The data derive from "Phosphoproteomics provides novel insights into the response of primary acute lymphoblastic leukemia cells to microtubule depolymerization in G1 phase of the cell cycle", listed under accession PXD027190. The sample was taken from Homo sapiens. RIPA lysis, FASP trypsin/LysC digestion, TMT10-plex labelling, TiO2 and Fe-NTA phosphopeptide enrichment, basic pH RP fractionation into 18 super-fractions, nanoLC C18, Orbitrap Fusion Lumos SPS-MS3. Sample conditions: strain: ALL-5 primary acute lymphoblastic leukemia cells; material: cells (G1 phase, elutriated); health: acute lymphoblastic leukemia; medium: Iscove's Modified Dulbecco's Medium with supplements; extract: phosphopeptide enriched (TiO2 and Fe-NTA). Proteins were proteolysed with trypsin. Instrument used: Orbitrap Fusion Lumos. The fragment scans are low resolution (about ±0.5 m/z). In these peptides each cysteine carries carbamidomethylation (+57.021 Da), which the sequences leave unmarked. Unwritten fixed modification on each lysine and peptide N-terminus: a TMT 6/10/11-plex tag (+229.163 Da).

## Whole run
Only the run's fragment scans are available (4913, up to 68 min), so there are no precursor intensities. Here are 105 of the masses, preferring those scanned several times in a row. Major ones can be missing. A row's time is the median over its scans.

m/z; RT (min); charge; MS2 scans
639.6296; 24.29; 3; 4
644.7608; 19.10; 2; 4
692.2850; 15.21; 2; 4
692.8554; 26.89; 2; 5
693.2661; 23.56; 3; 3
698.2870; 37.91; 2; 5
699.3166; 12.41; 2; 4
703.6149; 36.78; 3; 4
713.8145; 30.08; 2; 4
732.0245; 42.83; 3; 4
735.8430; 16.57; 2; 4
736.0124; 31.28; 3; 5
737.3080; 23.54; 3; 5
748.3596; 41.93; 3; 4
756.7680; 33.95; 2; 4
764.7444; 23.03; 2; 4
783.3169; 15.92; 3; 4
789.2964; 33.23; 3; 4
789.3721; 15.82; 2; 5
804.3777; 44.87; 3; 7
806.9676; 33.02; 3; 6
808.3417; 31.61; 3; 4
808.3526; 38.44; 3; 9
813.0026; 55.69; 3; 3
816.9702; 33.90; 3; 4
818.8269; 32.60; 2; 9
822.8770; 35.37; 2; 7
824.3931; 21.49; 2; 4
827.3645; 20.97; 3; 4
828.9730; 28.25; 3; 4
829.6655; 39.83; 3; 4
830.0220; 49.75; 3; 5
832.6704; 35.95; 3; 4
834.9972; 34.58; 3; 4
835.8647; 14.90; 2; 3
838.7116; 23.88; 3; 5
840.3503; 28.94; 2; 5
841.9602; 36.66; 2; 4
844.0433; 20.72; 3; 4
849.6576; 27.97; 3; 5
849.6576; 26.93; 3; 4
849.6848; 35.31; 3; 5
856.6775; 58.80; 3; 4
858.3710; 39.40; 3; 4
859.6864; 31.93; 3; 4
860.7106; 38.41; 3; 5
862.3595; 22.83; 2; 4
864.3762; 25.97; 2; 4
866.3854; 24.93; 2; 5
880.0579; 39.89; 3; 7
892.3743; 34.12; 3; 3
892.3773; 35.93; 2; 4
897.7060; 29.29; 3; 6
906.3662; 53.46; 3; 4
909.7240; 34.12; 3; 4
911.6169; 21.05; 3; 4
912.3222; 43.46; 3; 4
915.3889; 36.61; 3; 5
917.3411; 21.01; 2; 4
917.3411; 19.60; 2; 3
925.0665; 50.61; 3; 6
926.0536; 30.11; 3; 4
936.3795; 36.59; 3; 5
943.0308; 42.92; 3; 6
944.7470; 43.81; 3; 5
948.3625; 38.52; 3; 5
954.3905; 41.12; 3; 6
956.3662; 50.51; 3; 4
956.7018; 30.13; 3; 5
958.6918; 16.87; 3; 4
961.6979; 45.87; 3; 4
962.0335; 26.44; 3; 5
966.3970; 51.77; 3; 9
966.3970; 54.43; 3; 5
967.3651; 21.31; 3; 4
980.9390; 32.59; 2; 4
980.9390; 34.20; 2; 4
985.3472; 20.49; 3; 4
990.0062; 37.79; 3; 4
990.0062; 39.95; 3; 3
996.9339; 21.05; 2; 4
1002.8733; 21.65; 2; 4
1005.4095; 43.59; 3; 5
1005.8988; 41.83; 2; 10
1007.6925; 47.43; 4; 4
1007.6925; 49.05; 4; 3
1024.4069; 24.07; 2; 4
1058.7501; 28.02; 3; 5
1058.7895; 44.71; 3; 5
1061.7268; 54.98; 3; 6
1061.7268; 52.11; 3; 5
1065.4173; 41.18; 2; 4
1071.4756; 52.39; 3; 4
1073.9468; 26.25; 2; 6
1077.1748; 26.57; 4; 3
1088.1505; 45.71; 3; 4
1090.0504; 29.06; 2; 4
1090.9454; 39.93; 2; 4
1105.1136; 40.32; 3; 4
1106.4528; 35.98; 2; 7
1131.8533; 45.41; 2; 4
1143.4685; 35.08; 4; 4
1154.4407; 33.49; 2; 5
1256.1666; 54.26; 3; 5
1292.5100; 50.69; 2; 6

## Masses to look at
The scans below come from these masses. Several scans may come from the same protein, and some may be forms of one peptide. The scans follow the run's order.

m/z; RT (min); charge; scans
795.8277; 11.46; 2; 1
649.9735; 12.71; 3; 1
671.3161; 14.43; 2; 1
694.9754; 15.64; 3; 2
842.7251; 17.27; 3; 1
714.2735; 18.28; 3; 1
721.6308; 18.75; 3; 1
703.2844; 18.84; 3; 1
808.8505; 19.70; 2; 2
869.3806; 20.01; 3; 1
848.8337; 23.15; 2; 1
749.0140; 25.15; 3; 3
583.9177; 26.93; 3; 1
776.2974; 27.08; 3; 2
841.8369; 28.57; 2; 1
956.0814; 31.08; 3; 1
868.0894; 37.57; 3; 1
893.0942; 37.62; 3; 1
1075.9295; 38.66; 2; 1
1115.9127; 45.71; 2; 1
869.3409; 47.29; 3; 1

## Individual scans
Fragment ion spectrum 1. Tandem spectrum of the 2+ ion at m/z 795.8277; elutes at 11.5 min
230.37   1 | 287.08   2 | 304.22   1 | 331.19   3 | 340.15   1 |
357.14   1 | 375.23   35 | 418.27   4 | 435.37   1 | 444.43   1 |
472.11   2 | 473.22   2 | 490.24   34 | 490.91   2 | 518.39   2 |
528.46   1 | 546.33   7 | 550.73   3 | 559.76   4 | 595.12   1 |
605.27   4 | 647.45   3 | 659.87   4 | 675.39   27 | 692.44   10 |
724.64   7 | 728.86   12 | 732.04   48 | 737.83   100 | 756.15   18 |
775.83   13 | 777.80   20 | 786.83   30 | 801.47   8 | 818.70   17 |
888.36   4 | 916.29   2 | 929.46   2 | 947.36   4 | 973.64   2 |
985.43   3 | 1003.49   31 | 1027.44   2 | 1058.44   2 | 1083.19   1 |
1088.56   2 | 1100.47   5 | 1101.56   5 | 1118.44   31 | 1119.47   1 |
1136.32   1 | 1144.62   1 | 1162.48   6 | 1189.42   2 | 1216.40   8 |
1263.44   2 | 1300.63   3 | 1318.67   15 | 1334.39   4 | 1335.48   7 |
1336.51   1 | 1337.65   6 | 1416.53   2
Interpreted peaks:
* 304.22 = y2 +ER
* 375.23 = y3 +A
* 490.24 = y4 +D
* 605.27 = y5 +D
* 692.44 = y6 +S
* 916.29 = y8 +GS(+79.97)
* 331.19 = b1 +T
* 418.27 = b2 +S
* 546.33 = b3 +Q
* 675.39 = b4 +E
* 1216.40 = b9
* 947.36 = y9-H3PO4
* 1162.48 = y11-H3PO4
* 801.47 = b6-H3PO4
* 888.36 = b7-H3PO4
* 1003.49 = b8-H3PO4
* 1118.44 = b9-H3PO4
* 1189.42 = b10-H3PO4
* 1318.67 = b11-H3PO4
* 647.45 = a4
* 786.83 = prec-H2O²⁺
* 1119.47 = b9-H3PO4 13C
Match: TSQEGS(+79.97)SDDAER
How sure: highly likely
Also possible: TSQEGSS(+79.97)DDAER - less likely
Positional isomers that this scan does not fully resolve.

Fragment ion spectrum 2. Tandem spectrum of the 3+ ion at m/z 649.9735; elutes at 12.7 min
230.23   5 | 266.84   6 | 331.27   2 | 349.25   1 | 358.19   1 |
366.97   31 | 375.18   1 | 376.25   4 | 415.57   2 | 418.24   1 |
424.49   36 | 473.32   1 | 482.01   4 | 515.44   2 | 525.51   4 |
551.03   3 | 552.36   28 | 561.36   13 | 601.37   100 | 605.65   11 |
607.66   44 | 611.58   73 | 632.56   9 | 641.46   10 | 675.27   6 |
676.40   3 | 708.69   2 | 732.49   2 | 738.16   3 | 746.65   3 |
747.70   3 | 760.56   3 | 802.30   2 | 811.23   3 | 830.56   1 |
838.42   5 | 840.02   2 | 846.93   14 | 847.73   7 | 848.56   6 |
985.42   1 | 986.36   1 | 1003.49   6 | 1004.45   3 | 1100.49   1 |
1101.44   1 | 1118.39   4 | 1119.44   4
Interpreted peaks:
* 376.25 = y1 +K
* 266.84 = y2²⁺ +R
* 424.49 = y5²⁺ +DAE
* 482.01 = y6²⁺ +D
* 525.51 = y7²⁺ +S
* 418.24 = b2 +TS
* 675.27 = b4 +QE
* 515.44 = y2-NH3
* 760.56 = y12-H3PO4²⁺
* 1003.49 = b8-H3PO4
* 738.16 = b12-H3PO4²⁺
* 366.97 = y4²⁺ or b5²⁺
* 676.40 = b4 13C
* 1004.45 = b8-H3PO4 13C
Match: TSQEGS(+79.97)SDDAERK
How sure: highly likely
Also possible: TSQEGSS(+79.97)DDAERK - less likely; TS(+79.97)QEGSSDDAERK - less likely
Positional isomers that this scan does not fully resolve.

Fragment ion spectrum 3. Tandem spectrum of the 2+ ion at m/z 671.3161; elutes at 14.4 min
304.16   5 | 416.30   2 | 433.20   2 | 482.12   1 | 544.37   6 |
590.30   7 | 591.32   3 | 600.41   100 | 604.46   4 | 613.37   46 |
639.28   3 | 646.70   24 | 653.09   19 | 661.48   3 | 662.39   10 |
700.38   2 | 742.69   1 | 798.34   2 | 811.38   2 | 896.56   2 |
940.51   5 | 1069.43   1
Interpreted peaks:
* 304.16 = y2 +ER
* 433.20 = y3 +E
* 600.41 = y4 +S(+79.97)
* 798.34 = y6 +PT
* 544.37 = b3 +SVQ
* 700.38 = y6-H3PO4
* 811.38 = b6-H3PO4
* 940.51 = b7-H3PO4
* 1069.43 = b8-H3PO4
* 613.37 = a4
* 662.39 = prec-H2O²⁺
Match: SVQPTS(+79.97)EER
How sure: highly likely
Also possible: SVQPT(+79.97)SEER - less likely
Positional isomers that this scan does not fully resolve.

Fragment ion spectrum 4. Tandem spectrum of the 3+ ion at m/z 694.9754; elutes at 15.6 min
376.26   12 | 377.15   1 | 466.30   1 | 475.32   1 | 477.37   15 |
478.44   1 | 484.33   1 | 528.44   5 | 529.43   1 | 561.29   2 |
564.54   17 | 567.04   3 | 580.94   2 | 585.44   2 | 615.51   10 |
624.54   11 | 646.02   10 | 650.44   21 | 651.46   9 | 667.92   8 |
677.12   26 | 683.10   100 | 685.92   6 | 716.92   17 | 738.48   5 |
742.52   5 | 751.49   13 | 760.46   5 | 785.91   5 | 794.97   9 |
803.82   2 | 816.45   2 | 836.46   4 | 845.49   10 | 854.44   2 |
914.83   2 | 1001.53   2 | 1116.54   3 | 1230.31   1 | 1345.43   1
Interpreted peaks:
* 376.26 = y1 +K
* 477.37 = y2 +T
* 564.54 = y3 +S
* 651.46 = y4 +S
* 738.48 = y5 +S
* 585.44 = y10²⁺
* 561.29 = b3 +ETT
* 1116.54 = b8
* 716.92 = b12²⁺
* 760.46 = b13²⁺ +S
* 836.46 = y6-NH3
* 816.45 = b6-H3PO4
* 567.04 = b10-H3PO4²⁺
* 624.54 = b11-H3PO4²⁺
* 667.92 = b12-H3PO4²⁺
* 751.49 = b13-H2O²⁺
* 794.97 = b14-H2O²⁺
* 845.49 = b15-H2O²⁺
* 377.15 = y1 13C
* 478.44 = y2 13C
Match: ETTGS(+79.97)ESDGGDSSSTK
How sure: more likely than not
Also possible: ETTGSES(+79.97)DGGDSSSTK - less likely
Positional isomers that this scan does not fully resolve.

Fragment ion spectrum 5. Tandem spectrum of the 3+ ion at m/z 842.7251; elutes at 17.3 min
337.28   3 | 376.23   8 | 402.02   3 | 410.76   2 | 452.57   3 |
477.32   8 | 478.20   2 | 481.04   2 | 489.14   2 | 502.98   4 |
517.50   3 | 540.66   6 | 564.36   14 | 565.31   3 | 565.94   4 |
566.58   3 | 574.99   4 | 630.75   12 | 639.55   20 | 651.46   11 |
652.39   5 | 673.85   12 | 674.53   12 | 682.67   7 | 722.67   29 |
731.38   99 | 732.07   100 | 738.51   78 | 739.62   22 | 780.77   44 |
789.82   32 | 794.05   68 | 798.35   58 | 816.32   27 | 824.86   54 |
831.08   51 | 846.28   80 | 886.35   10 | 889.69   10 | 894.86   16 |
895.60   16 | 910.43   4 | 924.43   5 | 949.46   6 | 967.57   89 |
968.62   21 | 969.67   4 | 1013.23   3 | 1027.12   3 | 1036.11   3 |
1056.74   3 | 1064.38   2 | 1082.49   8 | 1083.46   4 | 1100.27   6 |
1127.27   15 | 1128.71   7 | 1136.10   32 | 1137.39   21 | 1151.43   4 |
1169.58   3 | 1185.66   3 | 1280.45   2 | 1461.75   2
Interpreted peaks:
* 477.32 = y2 +TK
* 564.36 = y3 +S
* 651.46 = y4 +S
* 738.51 = y5 +S
* 910.43 = y7 +GD
* 967.57 = y8 +G
* 1082.49 = y9 +D
* 1169.58 = y10 +S
* 517.50 = b3 +SSL
* 337.28 = b4²⁺ +R
* 402.02 = b5²⁺ +E
* 452.57 = b6²⁺ +T
* 502.98 = b7²⁺ +T
* 722.67 = b11²⁺
* 780.77 = b12²⁺ +D
* 894.86 = b15²⁺ +GGD
* 949.46 = y8-H2O
* 1013.23 = y18-H3PO4²⁺
* 1056.74 = y19-H3PO4²⁺
* 565.94 = b9-H3PO4²⁺
* 630.75 = b10-H3PO4²⁺
* 673.85 = b11-H3PO4²⁺
* 1461.75 = b12-H3PO4
* 731.38 = b12-H3PO4²⁺
* 846.28 = b15-H3PO4²⁺
* 889.69 = b16-H3PO4²⁺
* 1027.12 = b19-H3PO4²⁺
* 478.20 = y2 13C
* 565.31 = y3 13C
* 652.39 = y4 13C
* 739.62 = y5 13C
* 968.62 = y8 13C
* 1083.46 = y9 13C
Match: SSLRETTGS(+79.97)ESDGGDSSSTK
How sure: more likely than not
Also possible: SSLRETTGSES(+79.97)DGGDSSSTK - less likely; SSLRETT(+79.97)GSESDGGDSSSTK - less likely
Positional isomers that this scan does not fully resolve.

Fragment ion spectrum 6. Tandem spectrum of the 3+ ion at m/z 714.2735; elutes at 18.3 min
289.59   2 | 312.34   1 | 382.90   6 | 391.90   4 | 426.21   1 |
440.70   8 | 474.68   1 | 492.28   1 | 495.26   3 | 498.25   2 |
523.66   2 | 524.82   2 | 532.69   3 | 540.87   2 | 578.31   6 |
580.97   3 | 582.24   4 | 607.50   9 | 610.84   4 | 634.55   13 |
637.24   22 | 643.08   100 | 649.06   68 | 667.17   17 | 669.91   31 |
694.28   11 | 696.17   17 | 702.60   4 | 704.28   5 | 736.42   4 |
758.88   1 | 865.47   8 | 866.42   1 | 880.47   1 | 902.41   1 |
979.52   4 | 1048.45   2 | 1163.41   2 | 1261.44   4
Interpreted peaks:
* 694.28 = y5
* 880.47 = y7 +GE
* 440.70 = y7²⁺
* 607.50 = b3 +YVD
* 736.42 = b4 +E
* 865.47 = b5 +E
* 979.52 = b6 +N
* 1261.44 = b8 +S(+79.97)D
* 495.26 = y4-H3PO4
* 391.90 = y7-H3PO4²⁺
* 532.69 = y9-H3PO4²⁺
* 1048.45 = b7-H3PO4
* 610.84 = b9-H3PO4²⁺
* 866.42 = b5 13C
Match: YVDEENS(+79.97)DGETS(+79.97)NHR
How sure: more likely than not
Also possible: YVDEENS(+79.97)DGET(+79.97)SNHR - less likely
Positional isomers that this scan does not fully resolve.

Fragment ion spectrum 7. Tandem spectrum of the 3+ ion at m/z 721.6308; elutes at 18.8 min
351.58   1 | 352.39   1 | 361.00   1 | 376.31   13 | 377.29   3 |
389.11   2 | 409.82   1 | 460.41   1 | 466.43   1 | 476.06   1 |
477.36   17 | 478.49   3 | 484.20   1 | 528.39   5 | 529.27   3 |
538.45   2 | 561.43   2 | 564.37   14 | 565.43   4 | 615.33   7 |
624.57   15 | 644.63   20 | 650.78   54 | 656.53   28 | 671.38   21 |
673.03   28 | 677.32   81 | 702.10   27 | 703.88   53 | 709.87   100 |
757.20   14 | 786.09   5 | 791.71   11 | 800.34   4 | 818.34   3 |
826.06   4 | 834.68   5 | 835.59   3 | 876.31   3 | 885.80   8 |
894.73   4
Interpreted peaks:
* 376.31 = y1 +K
* 477.36 = y2 +T
* 564.37 = y3 +S
* 818.34 = y5 +SS(+79.97)
* 656.53 = y10-H2O²⁺
* 624.57 = b11-H3PO4²⁺
* 677.32 = a5
* 377.29 = y1 13C
* 478.49 = y2 13C
* 565.43 = y3 13C
Match: ETTGSES(+79.97)DGGDSS(+79.97)STK
How sure: less likely
Also possible: ETTGSES(+79.97)DGGDS(+79.97)SSTK - less likely; ETTGS(+79.97)ESDGGDSS(+79.97)STK - less likely; ETTGS(+79.97)ESDGGDS(+79.97)SSTK - less likely
Positional isomers that this scan does not fully resolve.

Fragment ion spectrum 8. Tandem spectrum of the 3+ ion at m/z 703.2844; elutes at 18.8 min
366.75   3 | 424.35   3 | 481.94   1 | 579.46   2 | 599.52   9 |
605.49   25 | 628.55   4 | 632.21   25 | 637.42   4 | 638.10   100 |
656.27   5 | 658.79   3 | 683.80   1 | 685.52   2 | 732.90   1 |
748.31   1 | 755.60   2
Interpreted peaks:
* 366.75 = y4²⁺
* 424.35 = y5²⁺ +D
* 599.52 = y8-H3PO4²⁺
* 628.55 = y9-H3PO4²⁺
Match: TS(+79.97)QEGS(+79.97)S(+79.97)DDAERK
How sure: less likely
Also possible: T(+79.97)S(+79.97)QEGSS(+79.97)DDAERK - less likely; T(+79.97)SQEGS(+79.97)S(+79.97)DDAERK - less likely; T(+79.97)S(+79.97)QEGS(+79.97)SDDAERK - less likely
Positional isomers that this scan does not fully resolve.

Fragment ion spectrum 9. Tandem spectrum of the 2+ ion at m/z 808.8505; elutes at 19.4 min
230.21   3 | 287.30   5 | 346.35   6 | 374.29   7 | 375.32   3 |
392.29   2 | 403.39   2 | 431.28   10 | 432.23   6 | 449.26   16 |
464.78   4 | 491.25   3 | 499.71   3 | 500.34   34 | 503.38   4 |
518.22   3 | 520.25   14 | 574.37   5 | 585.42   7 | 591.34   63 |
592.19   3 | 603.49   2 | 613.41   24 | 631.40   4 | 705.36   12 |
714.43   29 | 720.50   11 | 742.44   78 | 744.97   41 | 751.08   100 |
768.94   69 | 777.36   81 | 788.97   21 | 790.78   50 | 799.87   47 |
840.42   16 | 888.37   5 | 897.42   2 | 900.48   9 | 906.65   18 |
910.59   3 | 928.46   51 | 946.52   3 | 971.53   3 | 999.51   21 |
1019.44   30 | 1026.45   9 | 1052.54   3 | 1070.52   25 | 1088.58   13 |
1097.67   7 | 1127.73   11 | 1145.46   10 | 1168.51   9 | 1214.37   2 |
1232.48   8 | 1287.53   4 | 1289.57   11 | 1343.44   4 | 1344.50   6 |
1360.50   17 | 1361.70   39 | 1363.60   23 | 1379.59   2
Interpreted peaks:
* 392.29 = y3 +CGR
* 449.26 = y4 +G
* 520.25 = y5 +A
* 591.34 = y6 +A
* 720.50 = y7 +E
* 777.36 = y8 +G
* 1019.44 = y10 +LE
* 287.30 = b1 +G
* 374.29 = b2 +S
* 431.28 = b3 +G
* 840.42 = b6 +S(+79.97)LE
* 897.42 = b7 +G
* 1026.45 = b8 +E
* 1097.67 = b9 +A
* 1168.51 = b10 +A
* 503.38 = y5-NH3
* 574.37 = y6-NH3
* 888.37 = y9-H2O
* 1088.58 = y11-H3PO4
* 1145.46 = y12-H3PO4
* 1232.48 = y13-H3PO4
* 500.34 = b4-H3PO4
* 613.41 = b5-H3PO4
* 742.44 = b6-H3PO4
* 928.46 = b8-H3PO4
* 999.51 = b9-H3PO4
* 1070.52 = b10-H3PO4
* 1127.73 = b11-H3PO4
* 1287.53 = b12-H3PO4
* 1344.50 = b13-H3PO4
* 346.35 = a2
* 403.39 = a3
* 799.87 = prec-H2O²⁺
* 592.19 = y6 13C
Match: GSGS(+79.97)LEGEAAGCGR
How sure: almost certain

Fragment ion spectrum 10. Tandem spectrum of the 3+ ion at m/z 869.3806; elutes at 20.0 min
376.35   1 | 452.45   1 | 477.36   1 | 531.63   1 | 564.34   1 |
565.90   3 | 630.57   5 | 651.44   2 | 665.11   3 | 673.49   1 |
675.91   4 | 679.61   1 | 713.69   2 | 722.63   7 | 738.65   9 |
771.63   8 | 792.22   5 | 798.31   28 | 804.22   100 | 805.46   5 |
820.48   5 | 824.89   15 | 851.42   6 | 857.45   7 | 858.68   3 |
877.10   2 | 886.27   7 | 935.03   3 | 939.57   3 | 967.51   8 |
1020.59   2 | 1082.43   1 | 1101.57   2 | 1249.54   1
Interpreted peaks:
* 738.65 = y5
* 1249.54 = y10
* 673.49 = b4
* 820.48 = b12²⁺
* 935.03 = b15²⁺ +GGD
* 565.90 = b9-H3PO4²⁺
* 630.57 = b10-H3PO4²⁺
* 771.63 = b12-H3PO4²⁺
* 886.27 = b15-H3PO4²⁺
* 967.51 = y8 or y16²⁺
Match: SSLRETTGS(+79.97)ES(+79.97)DGGDSSSTK
How sure: about even
Also possible: SSLRETT(+79.97)GSES(+79.97)DGGDSSSTK - less likely; S(+79.97)SLRETTGSES(+79.97)DGGDSSSTK - less likely; SSLRET(+79.97)TGSES(+79.97)DGGDSSSTK - less likely
Positional isomers that this scan does not fully resolve.

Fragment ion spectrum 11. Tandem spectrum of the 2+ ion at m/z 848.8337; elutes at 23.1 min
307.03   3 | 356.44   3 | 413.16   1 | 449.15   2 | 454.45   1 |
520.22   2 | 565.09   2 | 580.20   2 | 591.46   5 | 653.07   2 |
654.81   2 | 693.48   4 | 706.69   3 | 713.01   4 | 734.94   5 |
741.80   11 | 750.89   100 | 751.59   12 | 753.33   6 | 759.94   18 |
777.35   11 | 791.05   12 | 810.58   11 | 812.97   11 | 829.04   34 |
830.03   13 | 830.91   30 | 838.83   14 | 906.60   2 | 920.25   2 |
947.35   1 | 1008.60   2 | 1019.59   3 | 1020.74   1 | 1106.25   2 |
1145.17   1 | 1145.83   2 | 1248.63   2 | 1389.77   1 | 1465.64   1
Compared with scan 9, this peptide measures about 79.97 Da heavier. Shared peaks include scan 9's y5, y6, y8 and y10.
Interpreted peaks:
* 520.22 = y5
* 591.46 = y6 +A
* 777.35 = y8 +GE
* 906.60 = y9 +E
* 1019.59 = y10 +L
* 791.05 = b5
* 1465.64 = b12
* 356.44 = b2-H3PO4
* 413.16 = b3-H3PO4
* 580.20 = b4-H3PO4
* 693.48 = b5-H3PO4
* 1020.74 = y10 13C
Match: GS(+79.97)GS(+79.97)LEGEAAGCGR
How sure: almost certain

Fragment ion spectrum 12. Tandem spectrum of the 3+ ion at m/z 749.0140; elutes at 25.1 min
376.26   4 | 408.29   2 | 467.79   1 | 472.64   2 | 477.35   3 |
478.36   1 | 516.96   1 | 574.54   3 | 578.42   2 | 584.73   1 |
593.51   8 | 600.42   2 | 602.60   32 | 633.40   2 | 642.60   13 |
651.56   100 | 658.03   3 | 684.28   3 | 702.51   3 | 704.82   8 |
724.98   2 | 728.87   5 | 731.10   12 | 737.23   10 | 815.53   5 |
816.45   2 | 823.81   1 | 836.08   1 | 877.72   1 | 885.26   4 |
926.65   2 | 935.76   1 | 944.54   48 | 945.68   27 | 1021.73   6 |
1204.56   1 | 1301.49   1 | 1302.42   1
Interpreted peaks:
* 376.26 = y1 +K
* 477.35 = y2 +T
* 578.42 = y3 +T
* 574.54 = y8²⁺
* 1204.56 = y9 +G
* 651.56 = y10²⁺ +P
* 600.42 = b4
* 815.53 = b7 +SGA
* 642.60 = y10-H2O²⁺
* 702.51 = y12-H3PO4²⁺
* 731.10 = y13-H3PO4²⁺
* 684.28 = b13-H2O²⁺
* 602.60 = y9²⁺ or y10-H3PO4²⁺
* 944.54 = b8 or y16²⁺
* 478.36 = y2 13C
* 816.45 = b7 13C
Match: AGLESGAEPGDGDS(+79.97)DTTK
How sure: highly likely
Also possible: AGLESGAEPGDGDSDT(+79.97)TK - less likely
Positional isomers that this scan does not fully resolve.

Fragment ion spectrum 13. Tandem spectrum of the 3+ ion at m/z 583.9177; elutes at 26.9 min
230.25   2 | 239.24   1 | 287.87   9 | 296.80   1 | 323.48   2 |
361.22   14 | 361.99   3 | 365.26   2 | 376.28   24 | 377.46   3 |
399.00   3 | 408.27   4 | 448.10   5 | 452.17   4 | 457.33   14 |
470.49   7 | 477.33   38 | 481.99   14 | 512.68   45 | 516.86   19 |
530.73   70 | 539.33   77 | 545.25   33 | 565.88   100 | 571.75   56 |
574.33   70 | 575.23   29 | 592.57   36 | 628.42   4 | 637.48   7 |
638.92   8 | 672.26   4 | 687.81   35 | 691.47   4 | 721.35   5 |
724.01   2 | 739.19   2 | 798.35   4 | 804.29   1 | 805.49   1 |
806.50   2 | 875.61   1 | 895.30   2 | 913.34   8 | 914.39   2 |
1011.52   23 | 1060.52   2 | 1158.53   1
Interpreted peaks:
* 376.28 = y1 +K
* 477.33 = y2 +T
* 592.57 = y3 +D
* 672.26 = b4
* 1011.52 = b7 +GS(+79.97)D
* 1158.53 = b8 +F
* 637.48 = b9²⁺ +D
* 687.81 = b10²⁺ +T
* 721.35 = y4-H2O
* 798.35 = b6-H3PO4
* 913.34 = b7-H3PO4
* 457.33 = b7-H3PO4²⁺
* 1060.52 = b8-H3PO4
* 638.92 = b10-H3PO4²⁺
* 287.87 = b4-H3PO4²⁺ or y3-H2O²⁺
* 530.73 = b8-H3PO4²⁺ or y7-H2O²⁺
* 377.46 = y1 13C
* 914.39 = b7-H3PO4 13C
Match: S(+79.97)STSGS(+79.97)DFDTK
How sure: about even
Also possible: SS(+79.97)TSGS(+79.97)DFDTK - less likely
Positional isomers that this scan does not fully resolve.

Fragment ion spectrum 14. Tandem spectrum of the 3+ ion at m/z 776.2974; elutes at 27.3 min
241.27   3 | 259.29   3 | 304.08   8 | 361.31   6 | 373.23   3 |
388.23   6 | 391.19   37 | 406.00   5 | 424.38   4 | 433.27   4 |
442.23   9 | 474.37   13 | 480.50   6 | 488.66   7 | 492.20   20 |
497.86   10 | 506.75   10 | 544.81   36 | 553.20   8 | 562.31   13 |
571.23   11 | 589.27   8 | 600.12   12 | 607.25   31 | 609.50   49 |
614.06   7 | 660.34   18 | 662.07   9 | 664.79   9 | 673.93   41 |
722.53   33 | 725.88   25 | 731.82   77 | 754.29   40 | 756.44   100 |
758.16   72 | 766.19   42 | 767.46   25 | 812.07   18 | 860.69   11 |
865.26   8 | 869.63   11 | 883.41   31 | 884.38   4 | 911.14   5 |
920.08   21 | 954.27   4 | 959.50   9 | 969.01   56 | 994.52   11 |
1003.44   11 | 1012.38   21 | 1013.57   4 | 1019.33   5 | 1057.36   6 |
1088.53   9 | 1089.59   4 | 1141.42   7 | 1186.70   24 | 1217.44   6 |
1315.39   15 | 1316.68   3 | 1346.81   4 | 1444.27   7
Interpreted peaks:
* 391.19 = y3 +SER
* 492.20 = y4 +T
* 607.25 = y5 +D
* 754.29 = y6 +M(+15.99)
* 883.41 = y7 +E
* 442.23 = y7²⁺
* 1012.38 = y8 +E
* 506.75 = y8²⁺
* 1141.42 = y9 +E
* 571.23 = y9²⁺
* 361.31 = b1 +M
* 474.37 = b2 +L
* 660.34 = b4 +GE
* 388.23 = b5²⁺ +D
* 1057.36 = b7 +S(+79.97)D
* 1315.39 = b9 +EE
* 722.53 = b10²⁺ +E
* 860.69 = b12²⁺ +EM(+15.99)
* 969.01 = b14²⁺ +DT
* 373.23 = y3-H2O
* 589.27 = y5-H2O
* 865.26 = y7-H2O
* 497.86 = y8-H2O²⁺
* 562.31 = y9-H2O²⁺
* 959.50 = b7-H3PO4
* 1088.53 = b8-H3PO4
* 544.81 = b8-H3PO4²⁺
* 1217.44 = b9-H3PO4
* 609.50 = b9-H3PO4²⁺
* 673.93 = b10-H3PO4²⁺
* 812.07 = b12-H3PO4²⁺
* 869.63 = b13-H3PO4²⁺
* 920.08 = b14-H3PO4²⁺
* 1003.44 = b15-H2O²⁺
* 884.38 = y7 13C
* 1013.57 = y8 13C
* 1089.59 = b8-H3PO4 13C
Match: MLGEDS(+79.97)DEEEEM(+15.99)DTSER
How sure: almost certain

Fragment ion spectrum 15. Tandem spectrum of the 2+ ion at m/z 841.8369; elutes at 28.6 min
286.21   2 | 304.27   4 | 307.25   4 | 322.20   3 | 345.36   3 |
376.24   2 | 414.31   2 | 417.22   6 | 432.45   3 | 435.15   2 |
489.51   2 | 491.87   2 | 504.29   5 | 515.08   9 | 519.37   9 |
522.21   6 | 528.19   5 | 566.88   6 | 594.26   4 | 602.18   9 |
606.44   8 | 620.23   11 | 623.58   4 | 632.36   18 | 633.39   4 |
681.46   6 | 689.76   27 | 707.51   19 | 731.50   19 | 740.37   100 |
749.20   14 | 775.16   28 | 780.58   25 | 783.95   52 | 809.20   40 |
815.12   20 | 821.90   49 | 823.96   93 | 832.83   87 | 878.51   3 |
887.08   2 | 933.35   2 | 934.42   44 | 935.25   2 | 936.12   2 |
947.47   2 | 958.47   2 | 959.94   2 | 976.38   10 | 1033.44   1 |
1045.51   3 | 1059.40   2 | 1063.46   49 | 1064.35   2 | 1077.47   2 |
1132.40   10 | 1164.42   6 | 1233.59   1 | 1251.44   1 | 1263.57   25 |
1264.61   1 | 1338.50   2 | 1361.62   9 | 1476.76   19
Interpreted peaks:
* 322.20 = y3 +DTS
* 620.23 = y5 +S(+79.97)M
* 749.20 = y6 +E
* 976.38 = y8 +NL
* 1164.42 = y10 +ST
* 345.36 = b1 +D
* 432.45 = b2 +S
* 519.37 = b3 +S
* 606.44 = b4 +S
* 707.51 = b5 +T
* 934.42 = b7 +NL
* 1063.46 = b8 +E
* 1361.62 = b10 +S(+79.97)M
* 1476.76 = b11 +D
* 304.27 = y3-H2O
* 522.21 = y5-H3PO4
* 602.18 = y5-H2O
* 878.51 = y8-H3PO4
* 958.47 = y8-H2O
* 1059.40 = y9-H2O
* 414.31 = b2-H2O
* 1045.51 = b8-H2O
* 1132.40 = b9-H3PO4
* 1263.57 = b10-H3PO4
* 832.83 = prec-H2O²⁺
* 935.25 = b7 13C
* 1064.35 = b8 13C
* 1264.61 = b10-H3PO4 13C
Match: DSSSTNLES(+79.97)MDTS
How sure: almost certain

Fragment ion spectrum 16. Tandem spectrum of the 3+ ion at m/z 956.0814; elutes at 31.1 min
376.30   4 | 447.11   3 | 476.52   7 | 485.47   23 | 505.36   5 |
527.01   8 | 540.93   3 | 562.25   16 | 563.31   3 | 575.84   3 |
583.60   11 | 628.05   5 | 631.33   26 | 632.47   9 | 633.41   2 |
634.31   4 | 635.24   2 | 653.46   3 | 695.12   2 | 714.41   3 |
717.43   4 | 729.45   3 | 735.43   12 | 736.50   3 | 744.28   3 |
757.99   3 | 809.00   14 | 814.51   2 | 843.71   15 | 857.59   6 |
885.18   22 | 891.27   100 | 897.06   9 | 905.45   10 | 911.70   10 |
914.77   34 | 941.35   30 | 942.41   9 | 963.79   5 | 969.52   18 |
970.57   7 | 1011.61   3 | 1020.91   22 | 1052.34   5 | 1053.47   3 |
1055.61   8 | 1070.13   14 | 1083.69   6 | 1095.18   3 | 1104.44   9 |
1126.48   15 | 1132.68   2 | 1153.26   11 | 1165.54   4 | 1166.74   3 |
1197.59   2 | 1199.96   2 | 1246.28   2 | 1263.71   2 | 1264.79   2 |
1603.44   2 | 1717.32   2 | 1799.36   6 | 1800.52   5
Interpreted peaks:
* 376.30 = y1 +K
* 505.36 = y2 +E
* 634.31 = y3 +E
* 735.43 = y4 +T
* 969.52 = y6 +PH
* 485.47 = y6²⁺
* 575.84 = y7²⁺ +T(+79.97)
* 1263.71 = y8 +L
* 857.59 = y12²⁺
* 1020.91 = y15²⁺ +DPD
* 447.11 = b2 +GC
* 562.25 = b3 +D
* 941.35 = b6 +S(+79.97)PD
* 717.43 = y4-H2O
* 527.01 = y7-H3PO4²⁺
* 1165.54 = y8-H3PO4
* 583.60 = y8-H3PO4²⁺
* 1264.79 = y9-H3PO4
* 714.41 = y10-H3PO4²⁺
* 757.99 = y11-H3PO4²⁺
* 1104.44 = y17-H3PO4²⁺
* 631.33 = b4-H3PO4
* 1132.68 = b18-H3PO4²⁺
* 914.77 = y13²⁺ or y14-H3PO4²⁺
* 1153.26 = y17²⁺ or b8
* 563.31 = b3 13C
* 632.47 = b4-H3PO4 13C
* 635.24 = y3 13C
* 736.50 = y4 13C
* 942.41 = b6 13C
* 970.57 = y6 13C
* 1166.74 = y8-H3PO4 13C
Match: GCDS(+79.97)PDPDTSYVLT(+79.97)PHTEEK
How sure: almost certain

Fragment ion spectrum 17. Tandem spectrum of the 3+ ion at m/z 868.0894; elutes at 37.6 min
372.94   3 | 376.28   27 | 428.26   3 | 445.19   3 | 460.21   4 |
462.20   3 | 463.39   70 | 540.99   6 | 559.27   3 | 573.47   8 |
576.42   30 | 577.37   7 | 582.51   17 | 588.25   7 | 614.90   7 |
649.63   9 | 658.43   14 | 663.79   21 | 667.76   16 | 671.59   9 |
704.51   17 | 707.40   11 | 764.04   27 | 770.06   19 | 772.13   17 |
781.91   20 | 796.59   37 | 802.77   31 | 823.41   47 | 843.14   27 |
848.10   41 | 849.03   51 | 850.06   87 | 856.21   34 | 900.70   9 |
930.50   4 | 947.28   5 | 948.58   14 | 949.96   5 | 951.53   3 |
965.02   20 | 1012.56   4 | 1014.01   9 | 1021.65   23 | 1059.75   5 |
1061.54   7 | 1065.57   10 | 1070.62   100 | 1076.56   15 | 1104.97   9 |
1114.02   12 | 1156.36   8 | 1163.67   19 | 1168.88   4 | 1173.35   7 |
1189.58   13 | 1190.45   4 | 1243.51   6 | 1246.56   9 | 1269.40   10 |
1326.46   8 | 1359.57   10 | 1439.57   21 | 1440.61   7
Interpreted peaks:
* 376.28 = y1 +K
* 463.39 = y2 +S
* 576.42 = y3 +L
* 704.51 = y4 +Q
* 948.58 = y6 +DE
* 1076.56 = y7 +Q
* 1163.67 = y8 +S
* 582.51 = y8²⁺
* 667.76 = y10²⁺ +GI
* 559.27 = b3 +ELS
* 1156.36 = b8
* 1326.46 = b10 +LG
* 663.79 = b10²⁺
* 1439.57 = b11 +I
* 764.04 = b12²⁺ +S
* 949.96 = b15²⁺ +QDE
* 1070.62 = b17²⁺ +QL
* 930.50 = y6-H2O
* 658.43 = y10-H2O²⁺
* 614.90 = b10-H3PO4²⁺
* 671.59 = b11-H3PO4²⁺
* 965.02 = b16-H3PO4²⁺
* 1021.65 = b17-H3PO4²⁺
* 1061.54 = b17-H2O²⁺
* 1104.97 = b18-H2O²⁺
* 577.37 = y3 13C
* 1440.61 = b11 13C
Match: ELSGES(+79.97)DELGISQDEQLSK
How sure: more likely than not
Also possible: ELS(+79.97)GESDELGISQDEQLSK - less likely
Positional isomers that this scan does not fully resolve.

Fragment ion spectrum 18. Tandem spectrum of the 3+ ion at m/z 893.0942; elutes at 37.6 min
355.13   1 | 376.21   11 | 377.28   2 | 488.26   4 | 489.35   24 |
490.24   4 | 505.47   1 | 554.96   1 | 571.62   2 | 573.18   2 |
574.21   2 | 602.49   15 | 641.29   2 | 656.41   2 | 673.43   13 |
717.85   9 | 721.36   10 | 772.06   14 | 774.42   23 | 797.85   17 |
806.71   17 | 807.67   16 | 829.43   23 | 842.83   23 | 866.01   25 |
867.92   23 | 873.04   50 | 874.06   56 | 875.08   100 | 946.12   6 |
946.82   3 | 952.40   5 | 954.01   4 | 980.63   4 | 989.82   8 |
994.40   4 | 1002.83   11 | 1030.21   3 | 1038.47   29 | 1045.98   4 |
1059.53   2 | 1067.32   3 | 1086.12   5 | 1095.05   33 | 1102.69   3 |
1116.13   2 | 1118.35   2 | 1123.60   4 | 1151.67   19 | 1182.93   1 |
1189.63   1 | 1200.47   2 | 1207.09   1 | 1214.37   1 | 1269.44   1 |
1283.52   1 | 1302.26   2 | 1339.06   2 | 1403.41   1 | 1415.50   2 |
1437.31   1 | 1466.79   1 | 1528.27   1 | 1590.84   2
Interpreted peaks:
* 376.21 = y1 +K
* 489.35 = y2 +L
* 602.49 = y3 +I
* 673.43 = y4 +A
* 952.40 = y14²⁺
* 574.21 = b3 +QSE
* 774.42 = b5 +TV
* 873.04 = b13²⁺
* 946.82 = b14²⁺ +M(+15.99)
* 1002.83 = b15²⁺ +L
* 1038.47 = b16²⁺ +A
* 1095.05 = b17²⁺ +I
* 656.41 = y4-NH3
* 721.36 = y10-H2O²⁺
* 954.01 = b15-H3PO4²⁺
* 989.82 = b16-H3PO4²⁺
* 1045.98 = b17-H3PO4²⁺
* 1086.12 = b17-H2O²⁺
* 1102.69 = b18-H3PO4²⁺
* 1151.67 = b18²⁺ or y18-H2O²⁺
* 377.28 = y1 13C
* 490.24 = y2 13C
Match: QSETVDQNSDS(+79.97)DEM(+15.99)LAILK
How sure: about even
Also possible: QSETVDQNS(+79.97)DSDEM(+15.99)LAILK - about even; QSET(+79.97)VDQNSDSDEM(+15.99)LAILK - less likely
Positional isomers that this scan does not fully resolve.

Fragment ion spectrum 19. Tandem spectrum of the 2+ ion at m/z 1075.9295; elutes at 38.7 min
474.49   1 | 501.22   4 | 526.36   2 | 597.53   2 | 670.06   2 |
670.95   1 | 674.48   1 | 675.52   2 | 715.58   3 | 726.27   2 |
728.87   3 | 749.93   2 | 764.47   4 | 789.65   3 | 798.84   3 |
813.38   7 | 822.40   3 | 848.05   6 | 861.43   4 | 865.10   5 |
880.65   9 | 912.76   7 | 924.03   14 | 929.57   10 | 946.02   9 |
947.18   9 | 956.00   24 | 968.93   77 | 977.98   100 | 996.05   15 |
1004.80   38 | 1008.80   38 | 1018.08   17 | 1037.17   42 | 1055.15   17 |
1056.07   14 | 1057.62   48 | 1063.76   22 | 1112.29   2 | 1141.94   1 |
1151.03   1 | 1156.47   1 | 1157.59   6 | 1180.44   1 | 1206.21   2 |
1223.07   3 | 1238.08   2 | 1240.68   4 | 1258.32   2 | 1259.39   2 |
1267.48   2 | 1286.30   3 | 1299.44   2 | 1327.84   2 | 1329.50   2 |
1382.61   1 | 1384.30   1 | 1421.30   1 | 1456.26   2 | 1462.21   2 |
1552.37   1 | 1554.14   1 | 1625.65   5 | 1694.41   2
Interpreted peaks:
* 597.53 = y6
* 501.22 = b2 +RD
* 675.52 = b4 +SS
* 861.43 = b5 +W
* 1157.59 = b7 +S(+79.97)E
* 1625.65 = b11
* 813.38 = b11²⁺
* 1240.68 = b8-H2O
* 728.87 = b10-H3PO4²⁺
* 764.47 = b11-H3PO4²⁺
* 929.57 = b13-H2O²⁺
Match: RDSSWS(+79.97)ETS(+79.97)EASYSGL
How sure: more likely than not
Also possible: RDSSWS(+79.97)ET(+79.97)SEASYSGL - less likely
Positional isomers that this scan does not fully resolve.

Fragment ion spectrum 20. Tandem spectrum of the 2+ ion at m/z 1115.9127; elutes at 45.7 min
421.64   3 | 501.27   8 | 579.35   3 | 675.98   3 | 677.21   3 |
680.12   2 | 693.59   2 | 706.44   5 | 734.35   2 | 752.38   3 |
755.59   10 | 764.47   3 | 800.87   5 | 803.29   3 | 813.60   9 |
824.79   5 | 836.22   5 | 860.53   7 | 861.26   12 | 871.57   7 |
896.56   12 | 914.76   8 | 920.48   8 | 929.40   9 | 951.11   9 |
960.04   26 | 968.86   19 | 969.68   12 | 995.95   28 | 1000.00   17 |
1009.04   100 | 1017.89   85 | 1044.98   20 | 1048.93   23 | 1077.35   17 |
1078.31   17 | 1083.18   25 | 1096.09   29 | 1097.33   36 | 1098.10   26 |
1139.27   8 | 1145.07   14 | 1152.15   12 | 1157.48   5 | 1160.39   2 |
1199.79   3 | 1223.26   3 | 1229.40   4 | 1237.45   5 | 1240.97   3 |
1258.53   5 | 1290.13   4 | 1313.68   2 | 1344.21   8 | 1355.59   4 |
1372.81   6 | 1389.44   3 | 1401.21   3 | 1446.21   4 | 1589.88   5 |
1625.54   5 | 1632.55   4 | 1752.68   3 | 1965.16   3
Interpreted peaks:
* 677.21 = y6
* 501.27 = b2 +RD
* 861.26 = b5 +SSW
* 1157.48 = b7 +S(+79.97)E
* 1258.53 = b8 +T
* 813.60 = b11²⁺ +S(+79.97)EA
* 579.35 = y6-H3PO4
* 1632.55 = y14-H3PO4
* 1139.27 = b7-H2O
* 1160.39 = b8-H3PO4
* 764.47 = b11-H3PO4²⁺
* 929.40 = b13-H3PO4²⁺
Match: RDSSWS(+79.97)ETS(+79.97)EAS(+79.97)YSGL
How sure: less likely
Also possible: RDSS(+79.97)WSETS(+79.97)EAS(+79.97)YSGL - less likely; RDS(+79.97)SWSETS(+79.97)EAS(+79.97)YSGL - less likely; RDSSWS(+79.97)ETS(+79.97)EASYS(+79.97)GL - less likely
Positional isomers that this scan does not fully resolve.

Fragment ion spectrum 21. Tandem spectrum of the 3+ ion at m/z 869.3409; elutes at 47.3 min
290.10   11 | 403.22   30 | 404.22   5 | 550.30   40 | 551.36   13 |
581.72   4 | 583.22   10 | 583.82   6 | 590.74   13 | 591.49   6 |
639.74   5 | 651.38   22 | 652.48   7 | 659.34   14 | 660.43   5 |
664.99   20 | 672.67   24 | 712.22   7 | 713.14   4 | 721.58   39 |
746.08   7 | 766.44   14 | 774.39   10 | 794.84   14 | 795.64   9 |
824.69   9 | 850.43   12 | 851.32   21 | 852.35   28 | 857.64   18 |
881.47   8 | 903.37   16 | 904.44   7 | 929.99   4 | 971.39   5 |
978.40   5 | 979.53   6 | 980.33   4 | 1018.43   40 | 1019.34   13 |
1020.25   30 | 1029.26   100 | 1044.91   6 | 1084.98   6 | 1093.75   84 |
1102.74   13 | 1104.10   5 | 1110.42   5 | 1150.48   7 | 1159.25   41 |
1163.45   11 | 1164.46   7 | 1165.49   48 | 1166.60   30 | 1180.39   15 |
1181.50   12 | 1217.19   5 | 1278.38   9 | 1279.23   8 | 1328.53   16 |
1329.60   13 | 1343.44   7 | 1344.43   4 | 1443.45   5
Interpreted peaks:
* 290.10 = y2 +DR
* 403.22 = y3 +L
* 550.30 = y4 +F
* 651.38 = y5 +T
* 766.44 = y6 +D
* 881.47 = y7 +D
* 1163.45 = y9 +S(+79.97)D
* 1278.38 = y10 +D
* 639.74 = y10²⁺
* 721.58 = y11²⁺ +Y
* 794.84 = y12²⁺ +F
* 852.35 = y13²⁺ +D
* 659.34 = b3 +NWE
* 774.39 = b4 +D
* 903.37 = b5 +E
* 1018.43 = b6 +D
* 1165.49 = b7 +F
* 583.22 = b7²⁺
* 1328.53 = b8 +Y
* 664.99 = b8²⁺
* 1443.45 = b9 +D
* 1029.26 = b14²⁺
* 1102.74 = b15²⁺ +F
* 1159.25 = b16²⁺ +L
* 1180.39 = y10-H3PO4
* 590.74 = y10-H3PO4²⁺
* 712.22 = y11-H2O²⁺
* 746.08 = y12-H3PO4²⁺
* 1110.42 = b16-H3PO4²⁺
* 404.22 = y3 13C
* 551.36 = y4 13C
* 652.48 = y5 13C
* 660.43 = b3 13C
* 904.44 = b5 13C
* 1019.34 = b6 13C
* 1164.46 = y9 13C
* 1166.60 = b7 13C
* 1181.50 = y10-H3PO4 13C
* 1279.23 = y10 13C
* 1329.60 = b8 13C
Match: NWEDEDFYDS(+79.97)DDDTFLDR
How sure: almost certain

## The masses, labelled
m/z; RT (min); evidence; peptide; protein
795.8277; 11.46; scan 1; TSQEGS(+79.97)SDDAER (site uncertain); ATRX
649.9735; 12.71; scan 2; TSQEGS(+79.97)SDDAERK (site uncertain); ATRX
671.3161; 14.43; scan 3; SVQPTS(+79.97)EER (site uncertain); SEPTIN9
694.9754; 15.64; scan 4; ETTGS(+79.97)ESDGGDSSSTK (site uncertain); SH3KBP1
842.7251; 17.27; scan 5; SSLRETTGS(+79.97)ESDGGDSSSTK (site uncertain); SH3KBP1
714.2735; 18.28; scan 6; YVDEENS(+79.97)DGETS(+79.97)NHR (site uncertain); KRI1
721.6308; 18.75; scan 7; ETTGSES(+79.97)DGGDSS(+79.97)STK (only a guess); SH3KBP1, if the peptide is right
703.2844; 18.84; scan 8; TS(+79.97)QEGS(+79.97)S(+79.97)DDAERK (site uncertain); ATRX
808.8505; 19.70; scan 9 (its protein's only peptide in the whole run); GSGS(+79.97)LEGEAAGCGR; ARHGAP30 (rests on one peptide)
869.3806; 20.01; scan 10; SSLRETTGS(+79.97)ES(+79.97)DGGDSSSTK (site uncertain); SH3KBP1
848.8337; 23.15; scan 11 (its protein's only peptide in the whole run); GS(+79.97)GS(+79.97)LEGEAAGCGR; ARHGAP30 (rests on one peptide)
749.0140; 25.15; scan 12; AGLESGAEPGDGDS(+79.97)DTTK (site uncertain); DKC1
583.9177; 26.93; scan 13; S(+79.97)STSGS(+79.97)DFDTK (site uncertain); ATRX
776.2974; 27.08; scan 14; MLGEDS(+79.97)DEEEEM(+15.99)DTSER; SLC4A1AP
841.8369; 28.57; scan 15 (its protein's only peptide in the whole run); DSSSTNLES(+79.97)MDTS; CAND1 (rests on one peptide)
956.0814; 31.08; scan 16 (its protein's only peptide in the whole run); GCDS(+79.97)PDPDTSYVLT(+79.97)PHTEEK; MEF2A (rests on one peptide)
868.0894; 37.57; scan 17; ELSGES(+79.97)DELGISQDEQLSK (site uncertain); SH3KBP1
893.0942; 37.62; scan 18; QSETVDQNSDS(+79.97)DEM(+15.99)LAILK (site uncertain); ATRX
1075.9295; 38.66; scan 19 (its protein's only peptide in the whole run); RDSSWS(+79.97)ETS(+79.97)EASYSGL (uncertain); CXCR3, if the peptide is right (rests on one peptide)
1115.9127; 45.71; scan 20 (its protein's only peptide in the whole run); RDSSWS(+79.97)ETS(+79.97)EAS(+79.97)YSGL (only a guess); CXCR3, if the peptide is right (rests on one peptide)
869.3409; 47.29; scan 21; NWEDEDFYDS(+79.97)DDDTFLDR; SLC4A1AP

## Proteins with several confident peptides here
- Scans 1, 2, 8, 13 and 18: 4 peptides of Transcriptional regulator ATRX (ATRX, P46100). These scans cover residues 721-739, 783-793 and 870-882 of its 2492 residues.
- Scans 4, 5, 10 and 17: 3 peptides of SH3 domain-containing kinase-binding protein 1 (SH3KBP1, Q96B97). These scans cover residues 154-192 of its 665 residues. Scan 7 may belong here too.
- Scans 14 and 21: 2 peptides of Kanadaptin (SLC4A1AP, Q9BWU0). These scans cover residues 253-269 and 403-420 of its 742 residues.